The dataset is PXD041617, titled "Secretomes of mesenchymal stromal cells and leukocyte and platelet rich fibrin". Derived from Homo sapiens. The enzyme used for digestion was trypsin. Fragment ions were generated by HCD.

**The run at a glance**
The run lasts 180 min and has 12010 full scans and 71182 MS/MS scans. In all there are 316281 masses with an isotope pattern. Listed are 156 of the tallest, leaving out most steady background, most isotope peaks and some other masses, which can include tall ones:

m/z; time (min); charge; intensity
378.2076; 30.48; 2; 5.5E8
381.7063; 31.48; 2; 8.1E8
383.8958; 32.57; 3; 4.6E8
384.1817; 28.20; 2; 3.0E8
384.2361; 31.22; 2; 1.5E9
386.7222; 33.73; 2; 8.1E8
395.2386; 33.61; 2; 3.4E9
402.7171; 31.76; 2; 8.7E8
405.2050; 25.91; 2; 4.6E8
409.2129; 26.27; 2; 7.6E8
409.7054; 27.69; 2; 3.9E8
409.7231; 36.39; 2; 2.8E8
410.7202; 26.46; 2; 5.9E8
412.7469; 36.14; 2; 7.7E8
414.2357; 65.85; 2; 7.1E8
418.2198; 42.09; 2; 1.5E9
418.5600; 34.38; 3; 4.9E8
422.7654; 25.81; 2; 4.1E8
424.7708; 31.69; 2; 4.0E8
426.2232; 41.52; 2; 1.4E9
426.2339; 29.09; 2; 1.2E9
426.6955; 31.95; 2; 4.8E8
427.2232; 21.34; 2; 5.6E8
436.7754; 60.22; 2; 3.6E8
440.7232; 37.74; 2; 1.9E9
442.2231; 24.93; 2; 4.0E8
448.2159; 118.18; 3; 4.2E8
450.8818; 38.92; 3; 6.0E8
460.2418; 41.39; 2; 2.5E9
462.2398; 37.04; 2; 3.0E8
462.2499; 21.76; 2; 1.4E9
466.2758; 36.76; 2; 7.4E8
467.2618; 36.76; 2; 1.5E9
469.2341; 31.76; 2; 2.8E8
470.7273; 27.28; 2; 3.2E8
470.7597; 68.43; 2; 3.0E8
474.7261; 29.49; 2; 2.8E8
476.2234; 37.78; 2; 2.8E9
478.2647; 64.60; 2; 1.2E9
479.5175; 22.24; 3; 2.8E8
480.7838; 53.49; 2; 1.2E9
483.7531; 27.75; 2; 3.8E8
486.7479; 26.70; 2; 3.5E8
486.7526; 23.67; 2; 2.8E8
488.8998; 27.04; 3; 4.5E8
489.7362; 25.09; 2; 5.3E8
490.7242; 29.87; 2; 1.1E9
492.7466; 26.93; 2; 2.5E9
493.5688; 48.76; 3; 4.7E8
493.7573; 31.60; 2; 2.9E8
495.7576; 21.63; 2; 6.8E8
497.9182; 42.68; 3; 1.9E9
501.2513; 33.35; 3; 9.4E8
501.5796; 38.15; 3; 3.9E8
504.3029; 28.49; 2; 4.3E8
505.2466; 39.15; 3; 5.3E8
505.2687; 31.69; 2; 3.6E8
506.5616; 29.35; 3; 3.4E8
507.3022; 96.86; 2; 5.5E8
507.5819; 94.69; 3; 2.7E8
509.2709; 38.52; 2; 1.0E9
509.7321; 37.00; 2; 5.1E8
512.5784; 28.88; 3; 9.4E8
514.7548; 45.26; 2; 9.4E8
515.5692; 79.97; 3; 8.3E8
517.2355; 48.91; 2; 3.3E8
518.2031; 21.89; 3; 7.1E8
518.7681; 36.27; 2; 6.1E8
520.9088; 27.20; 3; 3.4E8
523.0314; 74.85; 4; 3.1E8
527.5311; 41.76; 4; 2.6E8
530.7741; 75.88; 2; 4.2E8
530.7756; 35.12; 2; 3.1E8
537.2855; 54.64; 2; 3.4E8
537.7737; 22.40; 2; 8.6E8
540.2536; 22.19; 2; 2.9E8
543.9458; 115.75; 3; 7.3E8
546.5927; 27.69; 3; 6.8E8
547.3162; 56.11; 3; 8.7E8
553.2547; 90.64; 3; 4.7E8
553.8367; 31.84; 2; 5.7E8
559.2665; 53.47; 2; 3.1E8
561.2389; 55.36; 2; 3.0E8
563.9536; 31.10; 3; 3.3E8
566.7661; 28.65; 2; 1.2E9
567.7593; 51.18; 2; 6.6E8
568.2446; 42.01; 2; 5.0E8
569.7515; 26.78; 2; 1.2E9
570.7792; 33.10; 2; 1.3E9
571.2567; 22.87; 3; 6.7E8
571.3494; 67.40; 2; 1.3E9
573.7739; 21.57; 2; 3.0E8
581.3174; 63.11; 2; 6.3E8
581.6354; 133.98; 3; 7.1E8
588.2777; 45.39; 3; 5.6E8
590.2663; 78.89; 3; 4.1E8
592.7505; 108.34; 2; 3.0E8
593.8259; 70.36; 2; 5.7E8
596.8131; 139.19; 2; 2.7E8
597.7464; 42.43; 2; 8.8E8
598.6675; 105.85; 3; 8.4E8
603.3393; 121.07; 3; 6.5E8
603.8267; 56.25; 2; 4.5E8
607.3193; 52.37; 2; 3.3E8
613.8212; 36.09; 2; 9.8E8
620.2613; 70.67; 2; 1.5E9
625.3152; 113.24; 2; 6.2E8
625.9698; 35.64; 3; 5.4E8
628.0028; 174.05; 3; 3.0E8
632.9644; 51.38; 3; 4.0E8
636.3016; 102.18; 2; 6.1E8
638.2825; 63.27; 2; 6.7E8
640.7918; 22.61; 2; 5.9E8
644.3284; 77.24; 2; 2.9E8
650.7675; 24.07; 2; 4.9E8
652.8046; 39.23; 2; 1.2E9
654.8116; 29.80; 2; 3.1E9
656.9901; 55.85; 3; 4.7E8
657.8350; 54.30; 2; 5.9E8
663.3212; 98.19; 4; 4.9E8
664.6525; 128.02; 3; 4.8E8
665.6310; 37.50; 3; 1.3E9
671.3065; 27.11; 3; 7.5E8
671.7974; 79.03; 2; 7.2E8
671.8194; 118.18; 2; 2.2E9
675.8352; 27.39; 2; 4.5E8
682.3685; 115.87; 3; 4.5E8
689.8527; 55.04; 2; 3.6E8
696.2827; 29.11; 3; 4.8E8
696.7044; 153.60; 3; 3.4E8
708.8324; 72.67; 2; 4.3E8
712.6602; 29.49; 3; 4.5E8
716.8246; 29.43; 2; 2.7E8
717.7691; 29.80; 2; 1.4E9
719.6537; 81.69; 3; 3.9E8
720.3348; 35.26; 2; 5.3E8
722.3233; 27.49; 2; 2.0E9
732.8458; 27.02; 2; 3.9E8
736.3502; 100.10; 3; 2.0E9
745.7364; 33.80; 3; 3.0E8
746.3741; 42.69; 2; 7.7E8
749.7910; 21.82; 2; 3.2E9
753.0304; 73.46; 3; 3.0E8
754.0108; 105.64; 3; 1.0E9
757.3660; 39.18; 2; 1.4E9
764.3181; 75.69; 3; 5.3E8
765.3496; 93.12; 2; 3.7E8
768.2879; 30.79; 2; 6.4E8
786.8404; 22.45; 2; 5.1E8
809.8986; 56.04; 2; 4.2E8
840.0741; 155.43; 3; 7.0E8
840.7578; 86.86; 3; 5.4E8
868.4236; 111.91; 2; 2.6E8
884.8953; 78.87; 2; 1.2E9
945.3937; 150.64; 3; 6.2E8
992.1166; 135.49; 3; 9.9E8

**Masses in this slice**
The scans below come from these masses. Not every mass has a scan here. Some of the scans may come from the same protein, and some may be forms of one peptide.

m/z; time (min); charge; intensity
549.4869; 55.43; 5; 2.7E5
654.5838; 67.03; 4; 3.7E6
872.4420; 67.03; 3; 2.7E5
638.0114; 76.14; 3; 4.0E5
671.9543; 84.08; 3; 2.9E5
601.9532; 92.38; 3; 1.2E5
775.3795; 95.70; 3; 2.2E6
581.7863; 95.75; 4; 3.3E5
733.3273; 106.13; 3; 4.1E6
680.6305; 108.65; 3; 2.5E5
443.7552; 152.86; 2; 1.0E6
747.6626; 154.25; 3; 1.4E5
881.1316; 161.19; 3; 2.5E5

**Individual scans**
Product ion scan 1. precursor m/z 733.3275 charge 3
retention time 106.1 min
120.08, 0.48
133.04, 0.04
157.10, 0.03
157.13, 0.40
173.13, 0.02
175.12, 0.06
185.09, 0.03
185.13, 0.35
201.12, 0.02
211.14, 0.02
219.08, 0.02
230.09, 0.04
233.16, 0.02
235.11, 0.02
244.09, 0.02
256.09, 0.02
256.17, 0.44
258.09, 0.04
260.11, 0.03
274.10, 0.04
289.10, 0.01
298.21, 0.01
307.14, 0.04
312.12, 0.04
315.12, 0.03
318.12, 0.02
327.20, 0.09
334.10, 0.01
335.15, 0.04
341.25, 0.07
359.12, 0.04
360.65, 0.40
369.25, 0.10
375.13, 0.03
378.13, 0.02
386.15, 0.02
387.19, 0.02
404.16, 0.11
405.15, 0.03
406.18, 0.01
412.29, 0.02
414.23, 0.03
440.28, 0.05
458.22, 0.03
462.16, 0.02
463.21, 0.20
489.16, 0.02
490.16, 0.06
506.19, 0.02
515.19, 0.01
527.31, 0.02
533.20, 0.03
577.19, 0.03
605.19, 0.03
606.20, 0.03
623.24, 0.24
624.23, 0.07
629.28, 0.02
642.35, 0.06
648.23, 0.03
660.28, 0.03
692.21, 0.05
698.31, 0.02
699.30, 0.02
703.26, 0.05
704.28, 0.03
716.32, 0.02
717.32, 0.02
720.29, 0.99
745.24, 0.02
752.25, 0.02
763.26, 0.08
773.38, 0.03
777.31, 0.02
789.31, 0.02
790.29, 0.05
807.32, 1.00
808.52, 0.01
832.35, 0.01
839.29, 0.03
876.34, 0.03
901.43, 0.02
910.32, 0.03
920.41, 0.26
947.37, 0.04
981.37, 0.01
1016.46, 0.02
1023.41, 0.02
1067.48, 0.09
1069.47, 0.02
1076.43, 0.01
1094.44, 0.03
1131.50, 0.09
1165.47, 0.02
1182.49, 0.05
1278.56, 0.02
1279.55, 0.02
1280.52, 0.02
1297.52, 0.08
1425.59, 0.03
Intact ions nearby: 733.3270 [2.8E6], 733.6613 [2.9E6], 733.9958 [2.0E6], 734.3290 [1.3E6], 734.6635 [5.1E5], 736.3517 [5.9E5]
ID: AIAIASDMQDDFISPC[Carbamidomethyl]GAC[Carbamidomethyl]R [almost certain]
From: Cytidine deaminase (CDA, P32320)
Assignments: 807.32 y7, 720.29 y6, 120.08 imm F, 256.17 b3, 157.13 a2, 360.65 y6(2+), 185.13 b2, 920.41 y8, 623.24 y5, 463.21 y4, 404.16 y7(2+), 369.25 b4, 1067.48 y9, 1131.50 b11, 1297.52 y11, 341.25 a4, 175.12 y1, 490.16 int. DMQD, 642.35 b7, 1182.49 y10, 703.26 y6-17, 440.28 b5, 790.29 y7-17, 133.04 imm C(cam), 359.12 int. QDD, 258.09 int. PC[Carbamidomethyl], 335.15 y2, 274.10 int. ASD, 312.12 y5(2+), 230.09 int. PC[Carbamidomethyl]-28, 375.13 int. DMQ, 157.10 int. SP-28, 773.38 b8, 260.11 int. MQ, 606.20 y5-17, 185.09 int. SP, 1425.59 y12, 527.31 b6, 256.09 int. ASD-18, 1278.56 b12, 318.12 y2-17, 378.13 int. DDF, 387.19 int. IASD, 244.09 int. QD, 462.16 int. SDMQ, 173.13 int. IS-28, 506.19 int. QDDF, 386.15 int. PC[Carbamidomethyl]GA, 201.12 int. IS, 412.29 a5, 901.43 b9, 1165.47 y10-17, 789.31 y7-18, 406.18 y3, 289.10 int. C[Carbamidomethyl]GA, 298.21 int. IAI, 334.10 int. SDM

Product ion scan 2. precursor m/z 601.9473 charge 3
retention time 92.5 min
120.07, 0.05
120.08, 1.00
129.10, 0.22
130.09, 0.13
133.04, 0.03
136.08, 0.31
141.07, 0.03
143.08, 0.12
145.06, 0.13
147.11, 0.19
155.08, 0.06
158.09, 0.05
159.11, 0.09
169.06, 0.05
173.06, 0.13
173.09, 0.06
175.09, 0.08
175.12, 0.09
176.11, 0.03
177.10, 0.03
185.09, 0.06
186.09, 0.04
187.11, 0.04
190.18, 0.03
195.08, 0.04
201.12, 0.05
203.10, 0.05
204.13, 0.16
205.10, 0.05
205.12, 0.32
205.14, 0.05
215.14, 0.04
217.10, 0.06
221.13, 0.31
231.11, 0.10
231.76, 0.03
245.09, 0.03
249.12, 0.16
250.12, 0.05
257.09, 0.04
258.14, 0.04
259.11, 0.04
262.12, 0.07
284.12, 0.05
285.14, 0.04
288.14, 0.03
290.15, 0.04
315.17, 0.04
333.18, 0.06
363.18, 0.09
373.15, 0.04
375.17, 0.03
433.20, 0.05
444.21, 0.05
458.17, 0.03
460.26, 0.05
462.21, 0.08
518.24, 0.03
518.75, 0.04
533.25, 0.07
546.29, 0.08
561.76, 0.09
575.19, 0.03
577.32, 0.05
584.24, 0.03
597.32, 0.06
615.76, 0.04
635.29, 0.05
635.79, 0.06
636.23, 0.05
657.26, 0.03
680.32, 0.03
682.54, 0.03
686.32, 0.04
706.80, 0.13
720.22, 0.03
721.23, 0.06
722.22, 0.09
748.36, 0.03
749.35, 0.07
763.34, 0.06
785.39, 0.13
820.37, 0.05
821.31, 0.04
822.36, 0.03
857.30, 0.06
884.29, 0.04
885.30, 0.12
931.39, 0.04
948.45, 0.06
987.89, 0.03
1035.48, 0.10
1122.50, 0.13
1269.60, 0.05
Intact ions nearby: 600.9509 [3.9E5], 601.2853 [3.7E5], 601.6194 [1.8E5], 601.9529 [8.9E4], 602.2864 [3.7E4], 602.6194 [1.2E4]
ID: AASGFTFSSYGMHWVR [almost certain]
From: Immunoglobulin heavy variable 3-30-5 (IGHV3-30-5, P0DP03) (or a close relative)
Assignments: 120.08 imm F, 136.08 imm Y, 785.39 y6, 1122.50 y9, 143.08 b2, 1035.48 y8, 175.12 y1, 561.76 y9(2+), 948.45 y7, 597.32 y4, 635.79 y10(2+)+i, 460.26 y3, 1269.60 y10, 158.09 y1-17, 635.29 y10(2+), 518.75 y8(2+)+i, 518.24 y8(2+)

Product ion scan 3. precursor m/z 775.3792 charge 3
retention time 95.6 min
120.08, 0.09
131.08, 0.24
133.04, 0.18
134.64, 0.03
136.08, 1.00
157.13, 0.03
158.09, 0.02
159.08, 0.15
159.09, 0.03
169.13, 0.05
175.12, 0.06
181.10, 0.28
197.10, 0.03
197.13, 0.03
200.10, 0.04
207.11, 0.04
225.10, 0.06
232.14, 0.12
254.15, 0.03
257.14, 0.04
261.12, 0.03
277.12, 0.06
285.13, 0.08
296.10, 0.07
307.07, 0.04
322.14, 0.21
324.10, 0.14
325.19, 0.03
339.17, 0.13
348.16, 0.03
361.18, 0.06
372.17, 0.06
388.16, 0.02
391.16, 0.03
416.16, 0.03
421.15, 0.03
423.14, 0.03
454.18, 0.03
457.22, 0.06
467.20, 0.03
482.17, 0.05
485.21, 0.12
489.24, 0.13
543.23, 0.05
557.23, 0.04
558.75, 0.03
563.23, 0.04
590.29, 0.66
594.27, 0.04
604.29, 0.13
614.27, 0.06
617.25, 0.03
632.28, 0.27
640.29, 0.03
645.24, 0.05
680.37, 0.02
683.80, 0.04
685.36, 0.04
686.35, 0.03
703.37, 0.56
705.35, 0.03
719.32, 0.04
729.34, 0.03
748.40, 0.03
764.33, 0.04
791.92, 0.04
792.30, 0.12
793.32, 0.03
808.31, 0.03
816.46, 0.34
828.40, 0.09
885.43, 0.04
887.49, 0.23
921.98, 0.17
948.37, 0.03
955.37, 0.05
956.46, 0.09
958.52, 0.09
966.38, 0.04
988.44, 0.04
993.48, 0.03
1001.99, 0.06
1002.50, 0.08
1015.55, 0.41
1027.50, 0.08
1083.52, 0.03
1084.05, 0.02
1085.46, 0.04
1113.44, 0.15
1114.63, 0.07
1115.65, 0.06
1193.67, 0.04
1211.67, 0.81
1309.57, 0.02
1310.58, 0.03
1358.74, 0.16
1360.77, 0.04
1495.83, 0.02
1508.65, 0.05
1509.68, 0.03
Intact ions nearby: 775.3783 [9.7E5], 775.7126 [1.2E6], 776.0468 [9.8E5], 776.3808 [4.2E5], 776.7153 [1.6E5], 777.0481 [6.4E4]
ID: SAYC[Carbamidomethyl]PYSHFPVGAALLTQEGR [almost certain]
From: Cytidine deaminase (CDA, P32320)
Assignments: 136.08 imm Y, 1211.67 y12, 590.29 y5, 703.37 y6, 1015.55 y10, 816.46 y7, 181.10 y3(2+), 632.28 int. PYSHF, 131.08 a2, 887.49 y8, 322.14 b3, 133.04 imm C(cam), 921.98 y17(2+), 1358.74 y13, 159.08 b2, 1113.44 b9, 324.10 int. YC[Carbamidomethyl], 489.24 y4, 232.14 y2, 485.21 int. PYSH, 120.08 imm F, 958.52 y9, 1002.50 y18(2+)+i, 285.13 int. HF, 1114.63 y11, 296.10 int. YC[Carbamidomethyl]-28, 372.17 int. SHF, 361.18 y3, 1001.99 y18(2+), 175.12 y1, 225.10 int. SH, 169.13 int. PV-28, 482.17 b4, 1508.65 b14, 719.32 b13(2+), 557.23 b9(2+), 966.38 b8, 200.10 int. GAA, 683.80 b12(2+), 257.14 int. HF-28, 791.92 y15(2+), 685.36 y6-18, 1193.67 y12-18, 993.48 y18-17(2+), 325.19 int. PVGA, 729.34 int. PYSHFP, 948.37 b8-18, 686.35 y6-17, 348.16 int. PYS, 197.10 int. SH-28, 454.18 a4, 421.15 int. YC[Carbamidomethyl]P, 748.40 y14(2+), 254.15 int. PVG, 1083.52 y19(2+), 1310.58 b11+i, 197.13 int. PV, 261.12 int. PY, 388.16 int. YSH, 158.09 y1-17, 1309.57 b11

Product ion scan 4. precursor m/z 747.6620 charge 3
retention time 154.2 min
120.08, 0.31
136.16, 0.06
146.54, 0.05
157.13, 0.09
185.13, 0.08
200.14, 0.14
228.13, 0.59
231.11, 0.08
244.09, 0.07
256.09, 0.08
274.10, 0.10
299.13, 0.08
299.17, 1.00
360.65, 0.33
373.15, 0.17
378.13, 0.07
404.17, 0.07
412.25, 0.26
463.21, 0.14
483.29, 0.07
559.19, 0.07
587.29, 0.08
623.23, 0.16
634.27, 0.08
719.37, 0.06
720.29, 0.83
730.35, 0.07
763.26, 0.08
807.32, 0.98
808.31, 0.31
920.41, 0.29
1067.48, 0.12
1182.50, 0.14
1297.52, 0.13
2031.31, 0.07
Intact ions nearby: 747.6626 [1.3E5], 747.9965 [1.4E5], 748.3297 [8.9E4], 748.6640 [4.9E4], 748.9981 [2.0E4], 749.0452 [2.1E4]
Compared with scan 1, this peptide measures about 43.00 Da heavier. Recurring here: that scan's y6, y6(2+), y7, y7(2+), y8, y9, y10 and y11. Moved by the same mass: that scan's b2 to 228.13, b3 to 299.17, b4 to 412.25, b5 to 483.29.
ID: [Carbamyl]-AIAIASDMQDDFISPC[Carbamidomethyl]GAC[Carbamidomethyl]R [highly likely]
From: Cytidine deaminase (CDA, P32320)
Assignments: 299.17 b3, 807.32 y7, 720.29 y6, 228.13 b2, 360.65 y6(2+), 120.08 imm F, 920.41 y8, 412.25 b4, 623.23 y5, 200.14 a2, 1182.50 y10, 463.21 y4, 1297.52 y11, 1067.48 y9, 274.10 int. ASD, 157.13 int. IA-28, 185.13 int. IA, 256.09 int. ASD-18, 404.17 y7(2+), 483.29 b5, 244.09 int. QD, 378.13 int. DDF

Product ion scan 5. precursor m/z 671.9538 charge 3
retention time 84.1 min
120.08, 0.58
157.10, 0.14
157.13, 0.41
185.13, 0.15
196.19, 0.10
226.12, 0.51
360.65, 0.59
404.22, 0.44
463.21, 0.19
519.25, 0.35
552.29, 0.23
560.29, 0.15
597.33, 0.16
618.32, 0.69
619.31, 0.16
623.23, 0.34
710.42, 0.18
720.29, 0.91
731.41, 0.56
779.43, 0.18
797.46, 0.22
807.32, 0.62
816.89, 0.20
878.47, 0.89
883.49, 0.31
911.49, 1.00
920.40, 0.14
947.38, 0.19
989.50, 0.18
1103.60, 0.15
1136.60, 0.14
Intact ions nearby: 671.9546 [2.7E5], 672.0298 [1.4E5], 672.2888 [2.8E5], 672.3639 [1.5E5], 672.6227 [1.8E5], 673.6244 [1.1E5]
Relative to scan 1, this peptide measures about 184.12 Da lighter. The peaks in common include that scan's b2, y4, y5, y6, y6(2+), y7 and y8. Shifted by that mass: that scan's b11 to 947.38 (b9 here).
ID: AIASDMQDDFISPC[Carbamidomethyl]GAC[Carbamidomethyl]R [highly likely]
From: Cytidine deaminase (CDA, P32320)
Assignments: 720.29 y6, 807.32 y7, 360.65 y6(2+), 120.08 imm F, 157.13 a2, 623.23 y5, 947.38 b9, 463.21 y4, 185.13 b2, 920.40 y8

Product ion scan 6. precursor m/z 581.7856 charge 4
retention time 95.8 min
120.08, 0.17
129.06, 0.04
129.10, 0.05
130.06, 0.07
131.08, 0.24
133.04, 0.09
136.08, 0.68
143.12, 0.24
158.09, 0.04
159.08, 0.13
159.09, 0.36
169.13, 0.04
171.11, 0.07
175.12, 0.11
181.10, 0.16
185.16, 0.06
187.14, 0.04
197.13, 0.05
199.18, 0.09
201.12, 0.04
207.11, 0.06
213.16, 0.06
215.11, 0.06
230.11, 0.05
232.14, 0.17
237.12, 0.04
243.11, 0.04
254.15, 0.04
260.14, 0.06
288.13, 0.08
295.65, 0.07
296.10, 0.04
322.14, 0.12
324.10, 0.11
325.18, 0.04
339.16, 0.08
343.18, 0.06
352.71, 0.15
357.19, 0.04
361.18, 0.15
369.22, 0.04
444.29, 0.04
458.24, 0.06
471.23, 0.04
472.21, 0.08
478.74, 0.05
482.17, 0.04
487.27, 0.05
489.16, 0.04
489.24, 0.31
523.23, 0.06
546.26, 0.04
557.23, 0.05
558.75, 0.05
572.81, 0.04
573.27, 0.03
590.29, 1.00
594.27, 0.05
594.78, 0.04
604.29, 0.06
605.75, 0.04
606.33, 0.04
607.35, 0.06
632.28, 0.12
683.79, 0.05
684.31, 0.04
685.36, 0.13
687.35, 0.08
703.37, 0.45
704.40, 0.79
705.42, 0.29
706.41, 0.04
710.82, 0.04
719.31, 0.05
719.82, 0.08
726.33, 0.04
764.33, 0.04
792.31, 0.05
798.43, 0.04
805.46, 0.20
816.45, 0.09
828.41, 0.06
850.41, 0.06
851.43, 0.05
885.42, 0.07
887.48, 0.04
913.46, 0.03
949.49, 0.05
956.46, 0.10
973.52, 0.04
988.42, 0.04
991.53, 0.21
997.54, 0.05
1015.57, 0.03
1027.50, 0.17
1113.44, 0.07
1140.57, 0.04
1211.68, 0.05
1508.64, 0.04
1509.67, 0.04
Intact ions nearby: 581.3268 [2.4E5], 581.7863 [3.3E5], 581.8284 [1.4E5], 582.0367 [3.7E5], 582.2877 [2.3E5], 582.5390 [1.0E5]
The same neutral mass as scan 3, in a different charge state and at about the same time. The peaks in common include that scan's y3(2+), y4, y5, y6, y7, y8, y10 and y12.
ID: SAYC[Carbamidomethyl]PYSHFPVGAALLTQEGR [almost certain]
From: Cytidine deaminase (CDA, P32320)
Assignments: 590.29 y5, 136.08 imm Y, 703.37 y6, 489.24 y4, 131.08 a2, 232.14 y2, 120.08 imm F, 181.10 y3(2+), 361.18 y3, 685.36 y6-18, 159.08 b2, 322.14 b3, 632.28 int. PYSHF, 175.12 y1, 324.10 int. YC[Carbamidomethyl], 816.45 y7, 133.04 imm C(cam), 472.21 y4-17, 1113.44 b9, 295.65 y5(2+), 343.18 y6-18(2+), 215.11 y2-17, 997.54 y10-18, 719.31 b13(2+), 557.23 b9(2+), 683.79 b12(2+), 1211.68 y12, 197.13 int. PV, 230.11 int. TQ, 129.06 int. GA, 605.75 b10(2+), 606.33 y12(2+), 1508.64 b14, 254.15 int. PVG, 158.09 y1-17, 325.18 int. PVGA, 296.10 int. YC[Carbamidomethyl]-28, 482.17 b4, 169.13 int. PV-28, 887.48 y8, 471.23 y4-18, 913.46 y17-17(2+), 1015.57 y10, 573.27 y5-17

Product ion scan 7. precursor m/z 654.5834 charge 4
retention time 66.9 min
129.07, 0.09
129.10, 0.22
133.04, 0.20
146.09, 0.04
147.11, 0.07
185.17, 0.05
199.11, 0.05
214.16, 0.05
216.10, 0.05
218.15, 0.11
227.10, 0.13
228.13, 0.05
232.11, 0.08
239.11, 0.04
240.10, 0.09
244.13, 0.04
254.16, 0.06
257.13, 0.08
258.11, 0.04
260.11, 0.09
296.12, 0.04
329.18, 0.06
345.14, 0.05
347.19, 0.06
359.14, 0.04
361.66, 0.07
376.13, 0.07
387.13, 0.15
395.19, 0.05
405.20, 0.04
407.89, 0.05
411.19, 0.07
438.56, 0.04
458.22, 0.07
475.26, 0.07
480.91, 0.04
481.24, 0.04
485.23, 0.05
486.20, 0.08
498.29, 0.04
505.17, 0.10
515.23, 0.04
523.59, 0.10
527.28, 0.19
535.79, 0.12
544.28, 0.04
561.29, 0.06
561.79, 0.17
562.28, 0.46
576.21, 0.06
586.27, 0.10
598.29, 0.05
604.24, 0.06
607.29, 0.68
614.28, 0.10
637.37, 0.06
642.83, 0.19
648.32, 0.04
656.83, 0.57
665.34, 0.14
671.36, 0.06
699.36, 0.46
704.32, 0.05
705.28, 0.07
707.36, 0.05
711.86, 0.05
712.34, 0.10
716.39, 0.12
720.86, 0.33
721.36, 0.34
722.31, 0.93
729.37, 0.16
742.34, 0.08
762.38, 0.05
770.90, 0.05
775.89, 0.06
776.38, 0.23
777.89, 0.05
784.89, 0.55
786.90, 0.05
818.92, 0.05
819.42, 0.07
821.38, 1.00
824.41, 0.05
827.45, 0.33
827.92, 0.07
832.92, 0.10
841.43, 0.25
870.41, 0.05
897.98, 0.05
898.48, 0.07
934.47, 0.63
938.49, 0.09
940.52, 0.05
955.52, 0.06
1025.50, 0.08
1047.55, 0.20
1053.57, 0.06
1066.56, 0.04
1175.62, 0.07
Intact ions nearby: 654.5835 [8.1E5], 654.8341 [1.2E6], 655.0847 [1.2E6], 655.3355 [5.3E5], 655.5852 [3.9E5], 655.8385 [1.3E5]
ID: RPAC[Carbamidomethyl]TLKPEC[Carbamidomethyl]VQQLLVC[Carbamidomethyl]SQEAK [almost certain]
From: Cytidine deaminase (CDA, P32320)
Assignments: 821.38 y7, 722.31 y6, 607.29 b10(2+), 934.47 y8, 656.83 b11(2+), 784.89 b13(2+), 562.28 y5, 699.36 b6, 721.36 b12(2+)+i, 827.45 b7, 720.86 b12(2+), 841.43 b14(2+), 776.38 b13-17(2+), 129.10 y1-18, 133.04 imm C(cam), 1047.55 y9, 527.28 b9(2+), 387.13 int. PEC[Carbamidomethyl], 227.10 int. PE, 218.15 y2, 712.34 b12-17(2+), 523.59 b13(3+), 832.92 b14-17(2+), 586.27 b5, 505.17 int. C[Carbamidomethyl]SQE, 240.10 int. QE-18, 260.11 int. C[Carbamidomethyl]V, 938.49 b16-18(2+), 232.11 int. C[Carbamidomethyl]V-28, 486.20 int. PEC[Carbamidomethyl]V, 257.13 int. QQ, 411.19 y7(2+), 705.28 y6-17, 147.11 y1, 898.48 b15(2+)+i, 475.26 y4, 376.13 int. C[Carbamidomethyl]SQ, 1175.62 y10, 458.22 y4-17, 361.66 y6(2+), 561.29 b14(3+), 329.18 y3-18, 775.89 b13-18(2+), 671.36 a6, 254.16 b2, 347.19 y3, 598.29 b10-18(2+), 485.23 b4, 897.98 b15(2+), 711.86 b12-18(2+), 216.10 int. SQ, 199.11 int. PE-28, 228.13 int. VQ, 345.14 int. SQE, 481.24 b12(3+)+i, 648.32 b11-17(2+), 544.28 y5-18, 515.23 int. KPEC[Carbamidomethyl], 258.11 int. QE, 480.91 b12(3+), 405.20 b10(3+)

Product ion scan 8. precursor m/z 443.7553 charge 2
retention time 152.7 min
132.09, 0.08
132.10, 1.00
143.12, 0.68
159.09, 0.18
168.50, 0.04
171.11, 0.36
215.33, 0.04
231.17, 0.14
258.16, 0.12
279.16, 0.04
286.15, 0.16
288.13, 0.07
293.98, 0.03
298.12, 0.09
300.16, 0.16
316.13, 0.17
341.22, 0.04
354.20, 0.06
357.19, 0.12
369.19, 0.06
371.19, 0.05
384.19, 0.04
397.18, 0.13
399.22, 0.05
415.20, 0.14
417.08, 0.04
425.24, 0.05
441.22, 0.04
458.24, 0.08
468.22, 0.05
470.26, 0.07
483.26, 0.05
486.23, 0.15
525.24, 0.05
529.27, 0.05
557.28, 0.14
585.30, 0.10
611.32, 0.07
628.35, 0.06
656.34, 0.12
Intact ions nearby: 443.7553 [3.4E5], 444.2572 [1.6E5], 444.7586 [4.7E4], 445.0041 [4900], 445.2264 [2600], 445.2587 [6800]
ID: GLEWVAVI [almost certain]
From: Immunoglobulin heavy variable 3-30-5 (IGHV3-30-5, P0DP03) (or a close relative)
Assignments: 132.10 y1, 143.12 a2, 171.11 b2, 159.09 imm W, 316.13 int. EW, 300.16 b3, 286.15 int. WV, 486.23 b4, 231.17 y2, 415.20 int. EWV, 397.18 int. EWV-18, 357.19 int. WVA, 258.16 int. WV-28, 656.34 b6, 585.30 b5, 298.12 int. EW-18, 458.24 a4, 288.13 int. EW-28, 628.35 a6, 468.22 b4-18

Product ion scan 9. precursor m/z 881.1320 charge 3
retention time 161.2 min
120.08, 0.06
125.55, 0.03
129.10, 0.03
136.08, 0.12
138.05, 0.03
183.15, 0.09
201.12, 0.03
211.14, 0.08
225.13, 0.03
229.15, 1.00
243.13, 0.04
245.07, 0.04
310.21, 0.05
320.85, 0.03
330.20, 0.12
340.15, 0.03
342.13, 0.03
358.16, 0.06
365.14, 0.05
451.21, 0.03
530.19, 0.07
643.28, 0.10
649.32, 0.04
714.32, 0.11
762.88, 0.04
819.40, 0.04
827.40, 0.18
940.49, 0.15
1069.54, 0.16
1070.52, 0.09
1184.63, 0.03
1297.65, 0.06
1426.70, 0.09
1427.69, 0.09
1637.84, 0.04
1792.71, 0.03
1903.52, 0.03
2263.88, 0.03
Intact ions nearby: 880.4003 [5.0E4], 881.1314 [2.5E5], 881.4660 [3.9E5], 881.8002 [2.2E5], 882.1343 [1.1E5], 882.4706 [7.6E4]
ID: YNHDIALLELDEPLVLNSYVTPI [highly likely]
From: Coagulation factor IX (F9, P00740)
Assignments: 229.15 y2, 827.40 b7, 1069.54 b9, 940.49 b8, 330.20 y3, 136.08 imm Y, 714.32 b6, 643.28 b5, 1427.69 b12+i, 1426.70 b12, 211.14 y2-18, 530.19 b4, 358.16 int. ELD, 1297.65 b11, 310.21 int. PLV, 365.14 int. NSY, 243.13 int. LE, 245.07 int. DE, 649.32 b11(2+), 342.13 int. DEP, 201.12 int. VT, 340.15 int. ELD-18

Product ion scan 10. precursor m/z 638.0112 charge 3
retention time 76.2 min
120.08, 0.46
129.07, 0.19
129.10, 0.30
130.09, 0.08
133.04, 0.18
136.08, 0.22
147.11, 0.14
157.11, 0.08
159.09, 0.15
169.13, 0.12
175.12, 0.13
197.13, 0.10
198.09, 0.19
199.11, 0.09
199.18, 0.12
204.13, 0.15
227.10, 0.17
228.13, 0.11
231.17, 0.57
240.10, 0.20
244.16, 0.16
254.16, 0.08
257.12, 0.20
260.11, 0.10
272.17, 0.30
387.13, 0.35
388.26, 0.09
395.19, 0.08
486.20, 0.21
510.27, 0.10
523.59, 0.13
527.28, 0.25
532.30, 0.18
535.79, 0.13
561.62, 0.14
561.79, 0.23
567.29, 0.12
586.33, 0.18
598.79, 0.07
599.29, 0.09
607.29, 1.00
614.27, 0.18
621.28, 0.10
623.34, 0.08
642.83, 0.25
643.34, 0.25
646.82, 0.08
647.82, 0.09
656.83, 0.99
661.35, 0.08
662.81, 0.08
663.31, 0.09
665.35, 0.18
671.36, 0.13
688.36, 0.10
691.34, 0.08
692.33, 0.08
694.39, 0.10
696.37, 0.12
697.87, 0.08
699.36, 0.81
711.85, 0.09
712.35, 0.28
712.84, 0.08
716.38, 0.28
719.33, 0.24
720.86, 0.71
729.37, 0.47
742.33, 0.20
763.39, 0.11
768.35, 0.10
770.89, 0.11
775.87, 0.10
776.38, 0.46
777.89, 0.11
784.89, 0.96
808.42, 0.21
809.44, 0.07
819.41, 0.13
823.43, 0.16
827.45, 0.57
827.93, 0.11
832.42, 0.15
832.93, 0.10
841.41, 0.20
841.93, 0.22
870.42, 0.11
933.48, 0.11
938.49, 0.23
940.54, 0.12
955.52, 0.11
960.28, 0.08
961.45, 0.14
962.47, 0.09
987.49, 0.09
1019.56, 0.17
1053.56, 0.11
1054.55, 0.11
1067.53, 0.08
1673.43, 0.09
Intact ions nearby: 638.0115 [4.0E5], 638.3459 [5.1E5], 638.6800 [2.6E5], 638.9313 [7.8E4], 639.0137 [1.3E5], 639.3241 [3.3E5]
Compared with scan 7, the neutral mass is about 703.29 Da lighter. The peaks in common include scan 7's b6, b7, b9(2+), b10(2+), b11(2+), b12(2+), b13(2+) and b14(2+). Shifted by that mass: scan 7's y8 to 231.17 (y2 here).
ID: RPAC[Carbamidomethyl]TLKPEC[Carbamidomethyl]VQQLLV [almost certain]
From: Cytidine deaminase (CDA, P32320)
Assignments: 607.29 b10(2+), 656.83 b11(2+), 784.89 b13(2+), 699.36 b6, 720.86 b12(2+), 827.45 b7, 231.17 y2, 776.38 b13-17(2+), 387.13 int. PEC[Carbamidomethyl], 712.35 b12-17(2+), 527.28 b9(2+), 486.20 int. PEC[Carbamidomethyl]V, 841.41 b14(2+), 133.04 imm C(cam), 832.42 b14-18(2+), 671.36 int. PAC[Carbamidomethyl]TLK, 1053.56 b9, 775.87 b13-18(2+), 832.93 b14-17(2+), 599.29 b10-17(2+)+i, 647.82 b11-18(2+), 711.85 b12-18(2+), 254.16 b2, 809.44 b7-18, 598.79 b10-17(2+)

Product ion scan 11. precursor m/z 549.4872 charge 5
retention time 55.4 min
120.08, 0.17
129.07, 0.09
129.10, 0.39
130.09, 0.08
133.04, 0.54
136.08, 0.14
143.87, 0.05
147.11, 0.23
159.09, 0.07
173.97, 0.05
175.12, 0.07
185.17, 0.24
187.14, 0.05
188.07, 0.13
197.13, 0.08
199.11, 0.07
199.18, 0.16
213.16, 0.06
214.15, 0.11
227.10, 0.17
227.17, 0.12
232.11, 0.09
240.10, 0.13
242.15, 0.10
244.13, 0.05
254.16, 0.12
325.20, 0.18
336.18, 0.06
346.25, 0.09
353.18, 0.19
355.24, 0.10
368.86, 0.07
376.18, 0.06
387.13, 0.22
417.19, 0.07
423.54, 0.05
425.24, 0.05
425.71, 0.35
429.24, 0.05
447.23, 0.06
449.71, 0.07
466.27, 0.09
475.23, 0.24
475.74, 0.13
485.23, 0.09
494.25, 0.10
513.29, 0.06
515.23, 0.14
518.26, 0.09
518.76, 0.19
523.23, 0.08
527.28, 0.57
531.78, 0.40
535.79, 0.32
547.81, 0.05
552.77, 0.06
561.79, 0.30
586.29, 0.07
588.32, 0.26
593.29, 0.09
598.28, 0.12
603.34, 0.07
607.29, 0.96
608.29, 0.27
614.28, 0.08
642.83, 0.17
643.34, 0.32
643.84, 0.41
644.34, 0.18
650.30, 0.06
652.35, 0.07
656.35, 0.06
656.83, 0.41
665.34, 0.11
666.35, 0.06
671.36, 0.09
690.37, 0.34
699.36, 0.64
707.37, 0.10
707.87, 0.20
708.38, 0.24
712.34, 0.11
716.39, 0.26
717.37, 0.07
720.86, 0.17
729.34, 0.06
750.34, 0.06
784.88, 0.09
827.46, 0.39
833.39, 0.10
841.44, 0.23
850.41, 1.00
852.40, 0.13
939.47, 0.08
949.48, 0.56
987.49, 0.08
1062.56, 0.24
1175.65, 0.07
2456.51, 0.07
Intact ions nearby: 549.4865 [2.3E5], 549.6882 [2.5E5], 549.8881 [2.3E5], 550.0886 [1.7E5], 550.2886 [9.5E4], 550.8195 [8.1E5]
Against scan 7, the neutral mass is about 128.10 Da heavier. Shared peaks include scan 7's b7, b9(2+), b10(2+), b11(2+), b12(2+), b13(2+), b14(2+) and y1. Moved by the same mass, divided by the ion's charge: that scan's y2 to 346.25 (y3 here), y5 to 690.37 (y6 here), y6 to 850.41 (y7 here), y6(2+) to 425.71 (y7(2+) here), y7 to 949.48 (y8 here).
ID: RPAC[Carbamidomethyl]TLKPEC[Carbamidomethyl]VQQLLVC[Carbamidomethyl]SQEAKK [almost certain]
From: Cytidine deaminase (CDA, P32320)
Assignments: 850.41 y7, 607.29 b10(2+), 699.36 b6, 527.28 b9(2+), 949.48 y8, 133.04 imm C(cam), 656.83 b11(2+), 643.84 y11-17(2+), 531.78 y9(2+), 129.10 y1-18, 827.46 b7, 425.71 y7(2+), 690.37 y6, 643.34 y11-18(2+), 716.39 y12(2+), 588.32 y10(2+), 185.17 int. LV-28, 1062.56 y9, 708.38 y12-17(2+)+i, 147.11 y1, 841.44 b14(2+), 387.13 int. PEC[Carbamidomethyl], 707.87 y12-17(2+), 518.76 b9-17(2+), 325.20 b3, 227.10 int. PE, 720.86 b12(2+), 199.18 int. LL-28, 515.23 int. KPEC[Carbamidomethyl], 227.17 int. LL, 598.28 b10-18(2+), 254.16 b2, 712.34 b12-17(2+), 214.15 int. QL-28, 242.15 int. QL, 355.24 int. QLL, 707.37 y12-18(2+), 833.39 y7-17, 346.25 y3, 518.26 b9-18(2+), 784.88 b13(2+), 485.23 b4, 671.36 a6, 130.09 y1-17, 586.29 b5, 1175.65 y10, 199.11 int. PE-28, 652.35 y11(2+), 603.34 y5, 417.19 y7-17(2+), 213.16 int. LV

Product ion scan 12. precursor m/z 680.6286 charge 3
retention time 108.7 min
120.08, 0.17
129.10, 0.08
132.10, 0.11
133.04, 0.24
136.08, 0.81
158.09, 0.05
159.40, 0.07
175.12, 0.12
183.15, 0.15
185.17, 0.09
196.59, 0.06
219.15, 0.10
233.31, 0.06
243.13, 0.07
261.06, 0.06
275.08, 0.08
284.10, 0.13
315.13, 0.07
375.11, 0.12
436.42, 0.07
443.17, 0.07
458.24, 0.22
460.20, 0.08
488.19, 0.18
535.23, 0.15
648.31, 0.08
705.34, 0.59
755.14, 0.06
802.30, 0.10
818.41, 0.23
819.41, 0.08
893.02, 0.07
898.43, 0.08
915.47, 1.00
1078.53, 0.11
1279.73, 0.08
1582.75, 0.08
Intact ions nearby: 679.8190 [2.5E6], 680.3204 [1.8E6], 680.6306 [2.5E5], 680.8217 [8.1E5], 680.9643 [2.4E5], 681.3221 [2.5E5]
ID: [Carbamyl]-GC[Carbamidomethyl]NIENAC[Carbamidomethyl]YPLGIC[Carbamidomethyl]AER [highly likely]
From: Cytidine deaminase (CDA, P32320)
Assignments: 915.47 y8, 136.08 imm Y, 705.34 y6, 133.04 imm C(cam), 818.41 y7, 458.24 y8(2+), 488.19 b4, 535.23 y4, 375.11 b3, 175.12 y1, 1078.53 y9, 802.30 b7, 648.31 y5, 275.08 int. C[Carbamidomethyl]N, 898.43 y8-17, 243.13 int. IE, 261.06 b2, 158.09 y1-17

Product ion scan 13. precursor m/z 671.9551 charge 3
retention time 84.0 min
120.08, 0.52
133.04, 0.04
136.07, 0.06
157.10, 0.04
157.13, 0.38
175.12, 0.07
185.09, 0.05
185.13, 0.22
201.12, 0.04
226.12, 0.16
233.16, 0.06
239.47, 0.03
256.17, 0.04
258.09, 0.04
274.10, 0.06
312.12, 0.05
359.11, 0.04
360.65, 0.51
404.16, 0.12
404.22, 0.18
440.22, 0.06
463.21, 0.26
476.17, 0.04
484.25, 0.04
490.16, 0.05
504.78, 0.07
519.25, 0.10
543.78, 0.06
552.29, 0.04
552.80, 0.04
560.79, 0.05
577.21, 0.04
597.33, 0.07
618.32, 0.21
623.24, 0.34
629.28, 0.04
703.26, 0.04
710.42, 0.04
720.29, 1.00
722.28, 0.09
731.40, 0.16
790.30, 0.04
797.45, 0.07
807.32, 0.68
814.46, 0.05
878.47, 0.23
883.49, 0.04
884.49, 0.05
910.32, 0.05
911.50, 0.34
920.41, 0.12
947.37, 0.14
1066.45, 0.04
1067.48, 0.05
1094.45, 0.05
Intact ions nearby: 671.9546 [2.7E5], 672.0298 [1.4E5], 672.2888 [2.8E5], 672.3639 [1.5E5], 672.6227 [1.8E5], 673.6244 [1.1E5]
The same precursor as scan 5 and at about the same time. Shared peaks include scan 5's b2, y4, y5, y6, y6(2+), y7 and y8.
ID: AIASDMQDDFISPC[Carbamidomethyl]GAC[Carbamidomethyl]R [almost certain]
From: Cytidine deaminase (CDA, P32320)
Assignments: 720.29 y6, 807.32 y7, 120.08 imm F, 360.65 y6(2+), 157.13 a2, 623.24 y5, 463.21 y4, 185.13 b2, 404.16 y7(2+), 920.41 y8, 175.12 y1, 274.10 int. ASD, 440.22 b5-18, 490.16 int. DMQD, 1067.48 y9, 1094.45 b10, 185.09 int. SP, 312.12 y5(2+), 790.30 y7-17, 201.12 int. IS, 1066.45 a10, 258.09 int. PC[Carbamidomethyl], 157.10 int. SP-28, 133.04 imm C(cam), 256.17 b3

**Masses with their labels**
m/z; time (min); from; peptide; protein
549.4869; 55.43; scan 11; RPAC[Carbamidomethyl]TLKPEC[Carbamidomethyl]VQQLLVC[Carbamidomethyl]SQEAKK; CDA
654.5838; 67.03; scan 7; RPAC[Carbamidomethyl]TLKPEC[Carbamidomethyl]VQQLLVC[Carbamidomethyl]SQEAK; CDA
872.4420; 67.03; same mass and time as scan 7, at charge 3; RPAC[Carbamidomethyl]TLKPEC[Carbamidomethyl]VQQLLVC[Carbamidomethyl]SQEAK; CDA
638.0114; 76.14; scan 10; RPAC[Carbamidomethyl]TLKPEC[Carbamidomethyl]VQQLLV; CDA
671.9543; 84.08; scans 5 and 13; AIASDMQDDFISPC[Carbamidomethyl]GAC[Carbamidomethyl]R; CDA
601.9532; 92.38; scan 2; AASGFTFSSYGMHWVR; IGHV3-30-5 (or a close relative)
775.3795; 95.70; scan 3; SAYC[Carbamidomethyl]PYSHFPVGAALLTQEGR; CDA
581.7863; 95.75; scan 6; SAYC[Carbamidomethyl]PYSHFPVGAALLTQEGR; CDA
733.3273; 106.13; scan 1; AIAIASDMQDDFISPC[Carbamidomethyl]GAC[Carbamidomethyl]R; CDA
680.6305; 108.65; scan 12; [Carbamyl]-GC[Carbamidomethyl]NIENAC[Carbamidomethyl]YPLGIC[Carbamidomethyl]AER; CDA
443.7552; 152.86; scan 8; GLEWVAVI; IGHV3-30-5 (or a close relative)
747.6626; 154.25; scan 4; [Carbamyl]-AIAIASDMQDDFISPC[Carbamidomethyl]GAC[Carbamidomethyl]R; CDA
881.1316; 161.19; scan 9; YNHDIALLELDEPLVLNSYVTPI; F9

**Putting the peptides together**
- Scans 1, 3, 4, 5, 6, 7, 10, 11, 12 and 13: 7 peptides of Cytidine deaminase (CDA, P32320). These scans cover residues 5-48, 52-68 and 84-103 of its 146 residues.
- Scans 2 and 8: 2 peptides of Immunoglobulin heavy variable 3-30-5 (IGHV3-30-5, P0DP03). These scans cover residues 42-57 and 63-70 of its 117 residues. Each could also come from a close relative.